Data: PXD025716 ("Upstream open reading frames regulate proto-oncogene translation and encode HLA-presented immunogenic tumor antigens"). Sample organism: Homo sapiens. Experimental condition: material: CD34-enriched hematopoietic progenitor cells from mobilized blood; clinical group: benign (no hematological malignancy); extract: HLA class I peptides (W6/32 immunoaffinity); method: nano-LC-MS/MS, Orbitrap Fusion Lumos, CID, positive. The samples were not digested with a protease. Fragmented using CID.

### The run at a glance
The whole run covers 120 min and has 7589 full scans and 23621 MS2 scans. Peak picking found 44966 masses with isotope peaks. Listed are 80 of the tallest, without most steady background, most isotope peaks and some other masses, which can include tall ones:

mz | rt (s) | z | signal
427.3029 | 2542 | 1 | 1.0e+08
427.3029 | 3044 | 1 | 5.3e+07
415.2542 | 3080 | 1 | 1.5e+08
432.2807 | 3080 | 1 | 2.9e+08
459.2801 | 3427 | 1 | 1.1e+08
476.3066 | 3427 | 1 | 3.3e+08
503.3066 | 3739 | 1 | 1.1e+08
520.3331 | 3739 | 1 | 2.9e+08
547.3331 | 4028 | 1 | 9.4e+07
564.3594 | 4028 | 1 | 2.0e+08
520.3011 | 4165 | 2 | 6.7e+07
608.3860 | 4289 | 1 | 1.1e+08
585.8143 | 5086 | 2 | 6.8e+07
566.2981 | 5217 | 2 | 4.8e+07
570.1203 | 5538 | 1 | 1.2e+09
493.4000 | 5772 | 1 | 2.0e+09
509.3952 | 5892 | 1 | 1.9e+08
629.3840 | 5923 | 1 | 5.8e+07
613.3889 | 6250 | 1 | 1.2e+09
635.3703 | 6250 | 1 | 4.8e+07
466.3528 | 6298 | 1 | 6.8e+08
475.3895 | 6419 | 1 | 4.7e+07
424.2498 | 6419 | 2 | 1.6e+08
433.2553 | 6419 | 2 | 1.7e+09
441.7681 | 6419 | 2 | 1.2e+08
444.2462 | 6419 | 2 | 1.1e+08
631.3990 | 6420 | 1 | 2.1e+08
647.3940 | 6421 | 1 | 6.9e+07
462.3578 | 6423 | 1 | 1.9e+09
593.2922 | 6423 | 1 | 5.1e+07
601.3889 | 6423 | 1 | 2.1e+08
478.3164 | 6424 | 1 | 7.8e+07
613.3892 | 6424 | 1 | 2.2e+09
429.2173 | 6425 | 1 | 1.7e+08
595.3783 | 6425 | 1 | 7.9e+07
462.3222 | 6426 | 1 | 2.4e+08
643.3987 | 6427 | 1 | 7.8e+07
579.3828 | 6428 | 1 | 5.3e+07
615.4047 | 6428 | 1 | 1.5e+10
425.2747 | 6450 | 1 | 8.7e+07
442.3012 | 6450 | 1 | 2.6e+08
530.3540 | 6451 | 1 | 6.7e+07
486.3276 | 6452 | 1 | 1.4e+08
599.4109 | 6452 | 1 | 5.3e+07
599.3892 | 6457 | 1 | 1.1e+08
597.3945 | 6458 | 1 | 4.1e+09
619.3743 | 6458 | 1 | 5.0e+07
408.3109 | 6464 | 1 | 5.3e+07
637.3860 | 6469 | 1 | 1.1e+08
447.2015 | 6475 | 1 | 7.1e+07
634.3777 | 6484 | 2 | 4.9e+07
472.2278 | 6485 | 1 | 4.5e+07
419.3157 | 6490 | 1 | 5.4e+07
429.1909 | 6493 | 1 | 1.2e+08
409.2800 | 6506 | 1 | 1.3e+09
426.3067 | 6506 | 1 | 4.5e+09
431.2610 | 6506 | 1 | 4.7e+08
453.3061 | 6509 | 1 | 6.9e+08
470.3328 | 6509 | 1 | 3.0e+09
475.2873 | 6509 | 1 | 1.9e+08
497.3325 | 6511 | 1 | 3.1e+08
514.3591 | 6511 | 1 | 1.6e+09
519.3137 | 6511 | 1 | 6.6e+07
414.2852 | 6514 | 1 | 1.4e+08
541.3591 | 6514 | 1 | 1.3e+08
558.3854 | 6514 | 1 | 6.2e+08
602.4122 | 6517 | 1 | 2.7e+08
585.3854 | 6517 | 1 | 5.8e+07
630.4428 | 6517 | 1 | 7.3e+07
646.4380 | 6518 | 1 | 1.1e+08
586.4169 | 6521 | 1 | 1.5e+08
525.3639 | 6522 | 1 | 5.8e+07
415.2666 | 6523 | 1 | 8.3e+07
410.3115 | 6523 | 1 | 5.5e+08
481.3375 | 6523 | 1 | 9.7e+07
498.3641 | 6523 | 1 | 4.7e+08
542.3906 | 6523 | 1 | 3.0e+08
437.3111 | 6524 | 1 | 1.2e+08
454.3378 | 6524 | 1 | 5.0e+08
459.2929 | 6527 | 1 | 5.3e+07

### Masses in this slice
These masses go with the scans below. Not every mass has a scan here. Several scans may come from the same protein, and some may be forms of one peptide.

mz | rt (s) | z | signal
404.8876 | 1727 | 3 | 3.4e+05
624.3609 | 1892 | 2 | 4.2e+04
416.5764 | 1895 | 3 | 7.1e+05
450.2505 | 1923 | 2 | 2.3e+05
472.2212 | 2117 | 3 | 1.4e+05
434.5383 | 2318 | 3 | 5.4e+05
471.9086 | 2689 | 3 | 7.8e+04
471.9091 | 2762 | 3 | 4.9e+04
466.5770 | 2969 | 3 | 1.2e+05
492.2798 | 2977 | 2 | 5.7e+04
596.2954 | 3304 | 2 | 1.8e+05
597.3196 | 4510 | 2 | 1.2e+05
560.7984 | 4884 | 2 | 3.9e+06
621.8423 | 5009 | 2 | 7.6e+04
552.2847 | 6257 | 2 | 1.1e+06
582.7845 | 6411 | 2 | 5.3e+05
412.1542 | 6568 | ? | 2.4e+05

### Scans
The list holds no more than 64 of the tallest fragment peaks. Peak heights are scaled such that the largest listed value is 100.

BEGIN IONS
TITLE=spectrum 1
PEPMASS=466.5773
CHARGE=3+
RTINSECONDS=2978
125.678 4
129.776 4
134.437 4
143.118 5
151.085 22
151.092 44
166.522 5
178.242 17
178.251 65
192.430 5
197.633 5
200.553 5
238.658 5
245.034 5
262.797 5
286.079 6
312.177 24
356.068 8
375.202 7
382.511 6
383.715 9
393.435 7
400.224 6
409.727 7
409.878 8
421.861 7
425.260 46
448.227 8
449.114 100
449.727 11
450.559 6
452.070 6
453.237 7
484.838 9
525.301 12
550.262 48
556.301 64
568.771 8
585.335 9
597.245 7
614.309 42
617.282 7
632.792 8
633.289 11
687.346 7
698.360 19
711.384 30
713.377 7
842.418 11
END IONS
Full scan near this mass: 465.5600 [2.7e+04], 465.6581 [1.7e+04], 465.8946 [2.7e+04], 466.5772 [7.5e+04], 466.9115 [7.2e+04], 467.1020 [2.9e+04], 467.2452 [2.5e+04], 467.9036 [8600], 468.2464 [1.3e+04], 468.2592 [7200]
Interpretation: GIKPEWMMIHR (99%)
Protein: Chromodomain-helicase-DNA-binding protein 4 (CHD4, Q14839) (or a close relative)
Fragment ions:
143.118  a2
312.177  y2
409.878  y9^3+
425.260  y3
525.301  b5
550.262  y8^2+
556.301  y4
614.309  y9^2+
687.346  y5
711.384  b6
842.418  b7

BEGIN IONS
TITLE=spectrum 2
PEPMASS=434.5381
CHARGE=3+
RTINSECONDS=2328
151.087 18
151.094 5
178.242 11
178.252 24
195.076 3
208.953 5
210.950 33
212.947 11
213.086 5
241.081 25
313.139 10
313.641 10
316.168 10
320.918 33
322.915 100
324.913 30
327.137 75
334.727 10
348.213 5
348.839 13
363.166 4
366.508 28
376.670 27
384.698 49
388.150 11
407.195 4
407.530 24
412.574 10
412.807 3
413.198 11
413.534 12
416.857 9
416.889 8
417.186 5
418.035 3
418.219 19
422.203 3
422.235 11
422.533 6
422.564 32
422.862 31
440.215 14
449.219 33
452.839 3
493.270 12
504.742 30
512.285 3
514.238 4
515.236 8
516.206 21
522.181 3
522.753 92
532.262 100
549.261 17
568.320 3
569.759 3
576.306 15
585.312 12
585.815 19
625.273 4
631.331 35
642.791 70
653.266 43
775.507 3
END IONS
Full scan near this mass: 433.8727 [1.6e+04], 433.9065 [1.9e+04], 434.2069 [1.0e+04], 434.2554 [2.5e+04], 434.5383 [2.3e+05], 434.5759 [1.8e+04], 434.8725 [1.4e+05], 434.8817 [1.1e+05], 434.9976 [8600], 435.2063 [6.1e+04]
Interpretation: QEFEHVNGRW (99%)
Protein: Chromodomain-helicase-DNA-binding protein 4 (CHD4, Q14839)
Fragment ions:
241.081  b2-17
316.168  y5^2+
327.137  b5-18^2+
348.839  y8^3+
376.670  b6-18^2+
384.698  y6^2+
388.150  b3-17
418.219  y3
440.215  y7-18^2+
449.219  y7^2+
514.238  y8-17^2+
515.236  y4-17
516.206  b4-18
522.753  y8^2+
532.262  y4
549.261  b9^2+
631.331  y5
653.266  b5-18

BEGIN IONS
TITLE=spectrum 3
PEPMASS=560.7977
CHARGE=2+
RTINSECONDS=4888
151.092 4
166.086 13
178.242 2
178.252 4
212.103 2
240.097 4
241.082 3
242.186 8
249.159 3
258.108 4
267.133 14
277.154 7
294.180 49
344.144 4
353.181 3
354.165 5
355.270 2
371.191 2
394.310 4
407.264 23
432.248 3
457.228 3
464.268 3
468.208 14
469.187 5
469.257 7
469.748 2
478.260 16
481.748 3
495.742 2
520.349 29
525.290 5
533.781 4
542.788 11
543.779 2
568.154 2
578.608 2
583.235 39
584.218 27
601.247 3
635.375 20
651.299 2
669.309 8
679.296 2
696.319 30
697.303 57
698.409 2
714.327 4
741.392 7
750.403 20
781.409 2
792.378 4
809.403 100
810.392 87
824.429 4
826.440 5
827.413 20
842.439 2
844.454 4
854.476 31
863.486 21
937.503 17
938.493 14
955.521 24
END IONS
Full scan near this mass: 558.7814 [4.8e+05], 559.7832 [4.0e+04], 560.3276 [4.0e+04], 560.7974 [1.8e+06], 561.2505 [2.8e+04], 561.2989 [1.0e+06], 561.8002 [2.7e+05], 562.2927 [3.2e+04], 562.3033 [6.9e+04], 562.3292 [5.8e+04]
Interpretation: QELDDILKF (99%)
Protein: Chromodomain-helicase-DNA-binding protein 4 (CHD4, Q14839) (or a close relative)
Fragment ions:
166.086  y1
240.097  b2-18
241.082  b2-17
242.186  int LK
258.108  b2
277.154  y2-17
294.180  y2
344.144  int LDD
353.181  b3-18
354.165  b3-17
355.270  int ILK
371.191  b3
407.264  y3
432.248  y7^2+
457.228  int LDDI
468.208  b4-18
469.187  b4-17
469.257  b8-18^2+
469.748  b8-17^2+
478.260  b8^2+
520.349  y4
583.235  b5-18
584.218  b5-17
601.247  b5
635.375  y5
696.319  b6-18
697.303  b6-17
714.327  b6
750.403  y6
809.403  b7-18
810.392  b7-17
827.413  b7
863.486  y7
937.503  b8-18
Probable co-eluting peptide: IYVHDLLTF/2 at m/z 560.81, with y2 267.133, b6 741.392, y7 844.454, b7 854.476, b8 955.521

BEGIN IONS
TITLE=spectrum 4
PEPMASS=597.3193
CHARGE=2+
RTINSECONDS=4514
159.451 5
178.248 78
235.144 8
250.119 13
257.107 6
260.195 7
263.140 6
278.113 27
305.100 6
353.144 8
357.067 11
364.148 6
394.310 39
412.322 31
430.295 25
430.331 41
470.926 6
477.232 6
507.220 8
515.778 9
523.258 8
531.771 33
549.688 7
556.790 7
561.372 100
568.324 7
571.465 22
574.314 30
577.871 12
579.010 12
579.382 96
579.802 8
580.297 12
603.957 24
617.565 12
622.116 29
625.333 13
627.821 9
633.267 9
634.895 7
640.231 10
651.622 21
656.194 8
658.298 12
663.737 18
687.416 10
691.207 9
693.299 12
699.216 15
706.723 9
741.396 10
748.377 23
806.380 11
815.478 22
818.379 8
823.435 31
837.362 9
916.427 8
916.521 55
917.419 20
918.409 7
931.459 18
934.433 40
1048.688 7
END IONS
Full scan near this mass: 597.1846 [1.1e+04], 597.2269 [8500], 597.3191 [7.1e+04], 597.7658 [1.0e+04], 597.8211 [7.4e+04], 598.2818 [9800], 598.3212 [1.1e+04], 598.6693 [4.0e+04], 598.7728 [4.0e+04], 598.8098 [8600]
Interpretation: NYTQWLQKL (99%)
Protein: Angiopoietin-1 (ANGPT1, Q15389)
Fragment ions:
250.119  a2
260.195  y2
278.113  b2
507.220  b4
523.258  b8-17^2+
531.771  b8^2+
687.416  y5
693.299  b5
806.380  b6
815.478  y6
916.427  b7-18
916.521  y7
917.419  b7-17
934.433  b7

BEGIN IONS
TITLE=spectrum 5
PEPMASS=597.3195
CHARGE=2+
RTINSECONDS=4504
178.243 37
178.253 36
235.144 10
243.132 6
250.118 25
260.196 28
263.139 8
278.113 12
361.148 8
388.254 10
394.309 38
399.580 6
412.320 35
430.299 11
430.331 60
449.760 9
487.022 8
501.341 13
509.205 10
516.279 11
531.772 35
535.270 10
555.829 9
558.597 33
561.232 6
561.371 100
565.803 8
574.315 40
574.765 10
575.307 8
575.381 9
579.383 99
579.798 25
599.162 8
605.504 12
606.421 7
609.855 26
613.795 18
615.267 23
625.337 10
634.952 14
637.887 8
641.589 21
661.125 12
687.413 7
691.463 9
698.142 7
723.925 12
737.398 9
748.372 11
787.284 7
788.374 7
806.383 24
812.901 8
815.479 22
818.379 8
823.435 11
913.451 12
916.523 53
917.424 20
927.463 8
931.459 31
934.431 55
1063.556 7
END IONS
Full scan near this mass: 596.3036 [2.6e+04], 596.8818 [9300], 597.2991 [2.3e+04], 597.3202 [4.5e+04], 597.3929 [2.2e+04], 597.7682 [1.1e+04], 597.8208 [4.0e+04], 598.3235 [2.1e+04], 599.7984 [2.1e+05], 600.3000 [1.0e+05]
The same precursor as scan 4 and at about the same time. Shared peaks include scan 4's b2, b6, b7, b8^2+, y2, y5, y6 and y7.
Interpretation: NYTQWLQKL (99%)
Protein: Angiopoietin-1 (ANGPT1, Q15389)
Fragment ions:
250.118  a2
260.196  y2
278.113  b2
361.148  b3-18
388.254  y3
449.760  y7-18^2+
501.341  y4
531.772  b8^2+
687.413  y5
788.374  b6-18
806.383  b6
815.479  y6
916.523  y7
917.424  b7-17
934.431  b7

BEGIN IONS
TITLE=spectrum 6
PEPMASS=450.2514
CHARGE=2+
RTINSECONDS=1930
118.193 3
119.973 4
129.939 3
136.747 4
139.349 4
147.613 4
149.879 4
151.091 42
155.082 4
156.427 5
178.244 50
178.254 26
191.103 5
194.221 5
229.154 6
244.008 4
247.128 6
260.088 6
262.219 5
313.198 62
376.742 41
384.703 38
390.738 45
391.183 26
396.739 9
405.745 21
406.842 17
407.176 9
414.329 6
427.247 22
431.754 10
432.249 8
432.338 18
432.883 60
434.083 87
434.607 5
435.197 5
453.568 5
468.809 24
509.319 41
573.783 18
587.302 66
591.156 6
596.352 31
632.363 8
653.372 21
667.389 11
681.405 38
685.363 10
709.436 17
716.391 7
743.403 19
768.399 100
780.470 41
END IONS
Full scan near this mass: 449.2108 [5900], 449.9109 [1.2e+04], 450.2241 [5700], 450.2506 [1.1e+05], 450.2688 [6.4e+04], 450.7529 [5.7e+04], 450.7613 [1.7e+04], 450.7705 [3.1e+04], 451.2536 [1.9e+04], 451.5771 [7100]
Interpretation: GVRPVSGDL (99%)
Protein: Inner nuclear membrane protein Man1 (LEMD3, Q9Y2U8)
Fragment ions:
247.128  y2
260.088  int SGD
313.198  b3
384.703  b8^2+
391.183  y4
509.319  b5
587.302  y6
596.352  b6
653.372  b7
743.403  y7
768.399  b8

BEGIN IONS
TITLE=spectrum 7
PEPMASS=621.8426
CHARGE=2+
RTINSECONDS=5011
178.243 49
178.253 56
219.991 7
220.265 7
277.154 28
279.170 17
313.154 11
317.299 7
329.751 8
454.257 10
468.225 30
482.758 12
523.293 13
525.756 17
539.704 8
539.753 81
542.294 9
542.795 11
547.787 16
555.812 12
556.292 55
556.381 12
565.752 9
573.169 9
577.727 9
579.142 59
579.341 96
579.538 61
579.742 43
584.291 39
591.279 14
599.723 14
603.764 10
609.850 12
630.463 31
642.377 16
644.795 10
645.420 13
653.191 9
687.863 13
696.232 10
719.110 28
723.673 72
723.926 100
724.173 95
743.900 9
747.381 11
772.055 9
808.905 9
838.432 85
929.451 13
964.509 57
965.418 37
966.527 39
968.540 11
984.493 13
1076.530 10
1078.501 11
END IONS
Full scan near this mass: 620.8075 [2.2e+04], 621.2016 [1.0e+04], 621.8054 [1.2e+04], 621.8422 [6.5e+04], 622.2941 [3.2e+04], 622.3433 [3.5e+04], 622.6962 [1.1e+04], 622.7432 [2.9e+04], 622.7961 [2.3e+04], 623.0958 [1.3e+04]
Interpretation: IYKPVTDFFL (90%)
Protein: Leucine-rich PPR motif-containing protein, mitochondrial (LRPPRC, P42704)
Fragment ions:
277.154  b2
279.170  y2
482.758  b8^2+
556.292  b9^2+
838.432  y7
964.509  b8
966.527  y8

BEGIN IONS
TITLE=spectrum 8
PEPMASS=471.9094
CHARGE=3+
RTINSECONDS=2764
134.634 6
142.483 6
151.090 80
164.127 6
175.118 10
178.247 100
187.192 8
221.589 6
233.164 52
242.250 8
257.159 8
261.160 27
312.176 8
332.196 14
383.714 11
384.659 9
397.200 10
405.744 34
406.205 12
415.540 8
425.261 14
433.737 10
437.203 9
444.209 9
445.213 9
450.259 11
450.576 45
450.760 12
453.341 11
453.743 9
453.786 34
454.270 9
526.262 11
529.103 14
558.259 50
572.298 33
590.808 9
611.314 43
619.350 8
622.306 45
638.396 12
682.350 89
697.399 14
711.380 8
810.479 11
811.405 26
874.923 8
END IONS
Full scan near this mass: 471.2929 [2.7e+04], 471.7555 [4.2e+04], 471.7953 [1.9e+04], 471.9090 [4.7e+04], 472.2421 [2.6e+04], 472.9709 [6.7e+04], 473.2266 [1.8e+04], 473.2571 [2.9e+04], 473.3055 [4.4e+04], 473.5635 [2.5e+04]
Against scan 1, the neutral mass is about 16.00 Da heavier. The peaks in common include scan 1's b6, y2 and y3. Moved by the same mass, divided by the ion's charge: that scan's y4 to 572.298, y8^2+ to 558.259, y9^2+ to 622.306.
Interpretation: GIKPEWMM(+15.99)IHR (95%)
Protein: Chromodomain-helicase-DNA-binding protein 4 (CHD4, Q14839) (or a close relative)
Fragment ions:
175.118  y1
312.176  y2
425.261  y3
445.213  y6^2+
450.576  prec-64^3+
526.262  y8-64^2+
558.259  y8^2+
572.298  y4
622.306  y9^2+
711.380  b6

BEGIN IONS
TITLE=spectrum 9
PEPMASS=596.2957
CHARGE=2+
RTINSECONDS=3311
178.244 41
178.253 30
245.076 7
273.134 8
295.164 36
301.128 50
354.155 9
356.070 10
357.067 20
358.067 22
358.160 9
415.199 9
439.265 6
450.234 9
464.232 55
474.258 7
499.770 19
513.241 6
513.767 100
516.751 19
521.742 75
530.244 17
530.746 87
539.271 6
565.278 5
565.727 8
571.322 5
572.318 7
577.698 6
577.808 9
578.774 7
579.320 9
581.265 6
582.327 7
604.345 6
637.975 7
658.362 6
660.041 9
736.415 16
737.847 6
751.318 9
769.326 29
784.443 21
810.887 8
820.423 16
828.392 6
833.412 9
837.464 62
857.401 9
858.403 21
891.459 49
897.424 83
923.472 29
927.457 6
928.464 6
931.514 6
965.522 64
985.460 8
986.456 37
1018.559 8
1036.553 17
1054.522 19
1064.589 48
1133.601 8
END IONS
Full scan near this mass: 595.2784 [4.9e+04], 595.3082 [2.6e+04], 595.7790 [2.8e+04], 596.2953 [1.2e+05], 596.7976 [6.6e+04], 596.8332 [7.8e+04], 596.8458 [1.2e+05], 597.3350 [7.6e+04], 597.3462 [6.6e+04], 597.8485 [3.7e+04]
Interpretation: HYAYSFKYL (99%)
Protein: Transcription elongation factor SPT6 (SUPT6H, Q7KZ85)
Fragment ions:
273.134  a2
295.164  y2
301.128  b2
354.155  b3-18
521.742  b8-18^2+
530.746  b8^2+
751.318  b6-18
769.326  b6
820.423  y6
891.459  y7
897.424  b7
1054.522  y8
Probable co-eluting peptide: KVQTFPFLGR/2 at m/z 596.85, with b5 604.345, y6 736.415, y7 837.464, y8 965.522, y9 1064.589

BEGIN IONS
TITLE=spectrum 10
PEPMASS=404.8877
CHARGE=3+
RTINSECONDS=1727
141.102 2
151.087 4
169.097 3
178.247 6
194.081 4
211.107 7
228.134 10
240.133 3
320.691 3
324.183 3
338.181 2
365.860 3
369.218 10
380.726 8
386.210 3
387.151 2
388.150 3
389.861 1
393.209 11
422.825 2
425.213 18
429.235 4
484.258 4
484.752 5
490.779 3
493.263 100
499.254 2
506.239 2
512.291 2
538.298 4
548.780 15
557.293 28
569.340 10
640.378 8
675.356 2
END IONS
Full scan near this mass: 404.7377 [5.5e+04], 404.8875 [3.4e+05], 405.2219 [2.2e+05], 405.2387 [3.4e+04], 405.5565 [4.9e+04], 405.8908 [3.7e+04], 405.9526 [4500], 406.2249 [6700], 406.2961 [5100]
Interpretation: VQQRYLSYR (99%)
Protein: Melanoma-associated antigen F1 (MAGEF1, Q9HAY2)
Fragment ions:
211.107  b2-17
228.134  b2
338.181  y2
386.210  b6-17^2+
425.213  y3
429.235  y6^2+
484.258  y7-18^2+
484.752  y7-17^2+
493.263  y7^2+
512.291  b4
538.298  y4
548.780  y8-17^2+
557.293  y8^2+
675.356  b5

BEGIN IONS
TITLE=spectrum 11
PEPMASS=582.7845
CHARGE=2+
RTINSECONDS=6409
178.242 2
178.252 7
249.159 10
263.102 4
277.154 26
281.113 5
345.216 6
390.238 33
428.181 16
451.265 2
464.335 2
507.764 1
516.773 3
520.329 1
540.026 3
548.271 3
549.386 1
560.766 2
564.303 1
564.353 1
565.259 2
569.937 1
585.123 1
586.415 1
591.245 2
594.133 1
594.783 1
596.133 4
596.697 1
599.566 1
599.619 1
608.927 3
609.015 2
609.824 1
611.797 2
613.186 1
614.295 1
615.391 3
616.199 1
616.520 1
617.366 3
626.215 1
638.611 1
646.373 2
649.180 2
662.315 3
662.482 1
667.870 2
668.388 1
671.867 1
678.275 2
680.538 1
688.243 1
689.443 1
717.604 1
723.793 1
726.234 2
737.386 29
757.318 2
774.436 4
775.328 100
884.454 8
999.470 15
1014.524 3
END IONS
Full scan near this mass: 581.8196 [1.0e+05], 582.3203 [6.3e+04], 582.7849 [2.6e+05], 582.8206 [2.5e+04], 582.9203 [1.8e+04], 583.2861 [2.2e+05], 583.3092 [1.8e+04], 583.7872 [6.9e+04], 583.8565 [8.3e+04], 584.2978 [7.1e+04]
Interpretation: IYIPSYFDF (99%)
Protein: U3 small nucleolar RNA-associated protein 25 homolog (UTP25, Q68CQ4)
Fragment ions:
249.159  a2
263.102  y2-18
277.154  b2
281.113  y2
390.238  b3
428.181  y3
591.245  y4
678.275  y5
737.386  b6
757.318  y6-18
775.328  y6
884.454  b7

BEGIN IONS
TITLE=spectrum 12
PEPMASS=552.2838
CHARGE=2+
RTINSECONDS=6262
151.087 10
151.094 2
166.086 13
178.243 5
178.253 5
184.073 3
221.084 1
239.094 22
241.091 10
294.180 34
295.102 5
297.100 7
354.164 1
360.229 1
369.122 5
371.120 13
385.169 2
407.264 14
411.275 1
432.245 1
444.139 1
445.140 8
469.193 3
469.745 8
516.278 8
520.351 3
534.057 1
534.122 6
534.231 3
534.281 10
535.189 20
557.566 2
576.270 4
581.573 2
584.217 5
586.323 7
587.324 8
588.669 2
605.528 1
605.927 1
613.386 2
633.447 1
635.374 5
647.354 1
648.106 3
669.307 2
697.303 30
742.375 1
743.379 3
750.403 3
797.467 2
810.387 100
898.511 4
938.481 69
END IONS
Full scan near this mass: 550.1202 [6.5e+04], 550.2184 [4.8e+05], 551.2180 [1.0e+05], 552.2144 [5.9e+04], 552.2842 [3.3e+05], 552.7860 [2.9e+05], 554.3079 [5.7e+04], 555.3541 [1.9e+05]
Relative to scan 3, this peptide measures about 17.03 Da lighter. Recurring here: that scan's y1, y2, y3, y4, y5, y6 and y7^2+. Moved by the same mass, divided by the ion's charge: scan 3's b3 to 354.164, b5 to 584.217, b6 to 697.303, b7 to 810.387, b8^2+ to 469.745.
Interpretation: (-17.03)-QELDDILKF (99%)
Protein: Chromodomain-helicase-DNA-binding protein 4 (CHD4, Q14839) (or a close relative)
Fragment ions:
166.086  y1
294.180  y2
354.164  b3
407.264  y3
432.245  y7^2+
469.193  b4
469.745  b8^2+
520.351  y4
584.217  b5
635.374  y5
669.307  a6
697.303  b6
750.403  y6
810.387  b7
938.481  b8

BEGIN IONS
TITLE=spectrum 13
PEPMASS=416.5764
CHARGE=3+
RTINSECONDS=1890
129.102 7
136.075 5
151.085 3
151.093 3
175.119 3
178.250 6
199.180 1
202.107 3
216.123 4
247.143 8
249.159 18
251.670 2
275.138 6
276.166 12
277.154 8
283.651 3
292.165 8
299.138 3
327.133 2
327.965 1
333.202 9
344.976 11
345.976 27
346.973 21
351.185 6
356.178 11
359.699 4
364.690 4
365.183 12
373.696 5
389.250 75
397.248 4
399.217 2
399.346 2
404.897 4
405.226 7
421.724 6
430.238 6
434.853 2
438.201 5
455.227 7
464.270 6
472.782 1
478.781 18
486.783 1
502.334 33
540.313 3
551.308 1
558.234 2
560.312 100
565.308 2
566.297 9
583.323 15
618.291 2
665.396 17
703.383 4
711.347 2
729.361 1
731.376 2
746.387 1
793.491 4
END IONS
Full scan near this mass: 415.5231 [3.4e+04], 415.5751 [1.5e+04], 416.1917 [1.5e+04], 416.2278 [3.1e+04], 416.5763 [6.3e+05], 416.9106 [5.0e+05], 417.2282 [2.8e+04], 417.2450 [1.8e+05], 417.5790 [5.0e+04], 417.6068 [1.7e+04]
Interpretation: KYYKYILTR (99%)
Protein: Chromodomain-helicase-DNA-binding protein 4 (CHD4, Q14839) (or a close relative)
Fragment ions:
136.075  imm(Y)
175.119  y1
249.159  int YI-28
251.670  y4^2+
275.138  b2-17
276.166  y2
277.154  int YI
283.651  b4-17^2+
292.165  b2
299.138  int YY-28
327.133  int YY
333.202  y5^2+
364.690  b5-18^2+
365.183  b5-17^2+
373.696  b5^2+
389.250  y3
397.248  y6^2+
421.724  b6-17^2+
430.238  b6^2+
438.201  b3-17
455.227  b3
478.781  y7^2+
486.783  b7^2+
502.334  y4
551.308  y8-18^2+
560.312  y8^2+
565.308  b4-18
566.297  b4-17
583.323  b4
618.291  int YYKY
665.396  y5
729.361  b5-17
746.387  b5
793.491  y6

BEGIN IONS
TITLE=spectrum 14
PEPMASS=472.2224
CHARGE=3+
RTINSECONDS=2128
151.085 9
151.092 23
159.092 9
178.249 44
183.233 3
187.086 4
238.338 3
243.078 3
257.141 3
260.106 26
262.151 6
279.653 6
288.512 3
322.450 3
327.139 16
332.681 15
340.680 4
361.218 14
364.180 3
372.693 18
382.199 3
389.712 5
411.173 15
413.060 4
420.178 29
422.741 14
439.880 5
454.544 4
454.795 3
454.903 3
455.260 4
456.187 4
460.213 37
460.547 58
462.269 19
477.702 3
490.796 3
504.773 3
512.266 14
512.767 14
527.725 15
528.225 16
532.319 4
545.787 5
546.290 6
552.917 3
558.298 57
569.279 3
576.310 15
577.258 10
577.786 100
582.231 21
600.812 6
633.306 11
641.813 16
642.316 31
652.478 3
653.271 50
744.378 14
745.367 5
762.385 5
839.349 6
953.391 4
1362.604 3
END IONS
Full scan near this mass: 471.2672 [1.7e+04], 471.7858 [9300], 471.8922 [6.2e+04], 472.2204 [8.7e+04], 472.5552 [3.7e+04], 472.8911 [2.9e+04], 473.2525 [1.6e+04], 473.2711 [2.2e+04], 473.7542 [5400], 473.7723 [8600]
Interpretation: RYM(+15.99)DAWNTVSR (99%)
Protein: Mitochondrial import inner membrane translocase subunit Tim13 (TIMM13, Q9Y5L4)
Fragment ions:
159.092  imm(W)
262.151  y2
279.653  y5-18^2+
327.139  b5^2+
361.218  y3
372.693  y6-18^2+
411.173  b6-18^2+
420.178  b6^2+
462.269  y4
527.725  b8^2+
528.225  b8^2+ isotope
558.298  y5-18
576.310  y5
577.258  b9^2+
582.231  b4
653.271  b5
744.378  y6-18
745.367  y6-17
762.385  y6
839.349  b6
953.391  b7

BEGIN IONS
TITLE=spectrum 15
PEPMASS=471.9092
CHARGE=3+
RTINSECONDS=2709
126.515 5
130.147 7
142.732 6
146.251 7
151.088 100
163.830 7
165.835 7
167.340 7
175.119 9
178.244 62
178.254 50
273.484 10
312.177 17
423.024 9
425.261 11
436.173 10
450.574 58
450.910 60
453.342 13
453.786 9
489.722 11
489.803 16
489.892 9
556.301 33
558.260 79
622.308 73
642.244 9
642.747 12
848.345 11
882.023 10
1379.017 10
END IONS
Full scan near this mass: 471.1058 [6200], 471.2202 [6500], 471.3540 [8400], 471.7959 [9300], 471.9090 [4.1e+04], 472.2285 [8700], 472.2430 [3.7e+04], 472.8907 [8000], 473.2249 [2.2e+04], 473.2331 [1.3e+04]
Same precursor as scan 8. A modification may sit on another residue here, which would move the fragments between the two sites. The peaks in common include scan 8's y1, y2, y3, y8^2+ and y9^2+.
Interpretation: GIKPEWM(+15.99)MIHR (98%)
Protein: Chromodomain-helicase-DNA-binding protein 4 (CHD4, Q14839) (or a close relative)
Fragment ions:
175.119  y1
312.177  y2
425.261  y3
450.574  prec-64^3+
450.910  prec-64^3+ isotope
556.301  y4
558.260  y8^2+
622.308  y9^2+

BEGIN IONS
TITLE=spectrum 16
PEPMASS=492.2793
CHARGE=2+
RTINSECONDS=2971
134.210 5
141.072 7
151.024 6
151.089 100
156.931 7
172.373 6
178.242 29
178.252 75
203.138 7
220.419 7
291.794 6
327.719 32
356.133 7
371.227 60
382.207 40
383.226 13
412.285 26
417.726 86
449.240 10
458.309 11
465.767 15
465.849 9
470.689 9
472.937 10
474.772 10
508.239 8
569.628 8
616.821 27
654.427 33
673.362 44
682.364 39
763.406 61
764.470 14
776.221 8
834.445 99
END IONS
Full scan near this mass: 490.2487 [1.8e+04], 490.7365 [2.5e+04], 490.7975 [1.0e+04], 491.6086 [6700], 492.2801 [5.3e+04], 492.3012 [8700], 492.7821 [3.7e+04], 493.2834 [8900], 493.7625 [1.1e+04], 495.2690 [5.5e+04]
Interpretation: EEAPVRVAL (95%)
Protein: Kinesin-like protein KIF7 (KIF7, Q2M1P5)
Fragment ions:
203.138  y2
327.719  y6^2+
382.207  b7-18^2+
417.726  b8-18^2+
458.309  y4
508.239  b5-18
654.427  y6
682.364  b6
763.406  b7-18
834.445  b8-18

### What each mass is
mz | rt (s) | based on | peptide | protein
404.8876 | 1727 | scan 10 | VQQRYLSYR | MAGEF1
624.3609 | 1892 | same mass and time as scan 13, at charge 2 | KYYKYILTR | CHD4 (or a close relative)
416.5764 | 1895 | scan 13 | KYYKYILTR | CHD4 (or a close relative)
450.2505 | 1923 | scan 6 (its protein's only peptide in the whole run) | GVRPVSGDL | LEMD3 (rests on one peptide)
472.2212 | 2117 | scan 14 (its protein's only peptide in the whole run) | RYM(+15.99)DAWNTVSR | TIMM13 (rests on one peptide)
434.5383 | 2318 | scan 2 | QEFEHVNGRW | CHD4
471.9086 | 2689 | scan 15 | GIKPEWM(+15.99)MIHR | CHD4 (or a close relative)
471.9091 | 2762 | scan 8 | GIKPEWMM(+15.99)IHR | CHD4 (or a close relative)
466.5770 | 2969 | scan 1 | GIKPEWMMIHR | CHD4 (or a close relative)
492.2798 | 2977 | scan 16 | EEAPVRVAL | KIF7
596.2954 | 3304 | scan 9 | HYAYSFKYL | SUPT6H
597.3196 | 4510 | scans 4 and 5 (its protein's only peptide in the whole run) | NYTQWLQKL | ANGPT1 (rests on one peptide)
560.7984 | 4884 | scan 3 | QELDDILKF | CHD4 (or a close relative)
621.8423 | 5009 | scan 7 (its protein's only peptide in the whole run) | IYKPVTDFFL | LRPPRC (rests on one peptide)
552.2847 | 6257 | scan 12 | (-17.03)-QELDDILKF | CHD4 (or a close relative)
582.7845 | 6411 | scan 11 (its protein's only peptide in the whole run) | IYIPSYFDF | UTP25 (rests on one peptide)
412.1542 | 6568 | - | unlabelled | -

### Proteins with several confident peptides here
- Scans 1, 2, 3, 8, 12, 13 and 15: 4 peptides of Chromodomain-helicase-DNA-binding protein 4 (CHD4, Q14839). These scans cover residues 616-626, 984-992, 1213-1221 and 1507-1516 of its 1912 residues. 3 of the peptides could also come from a close relative.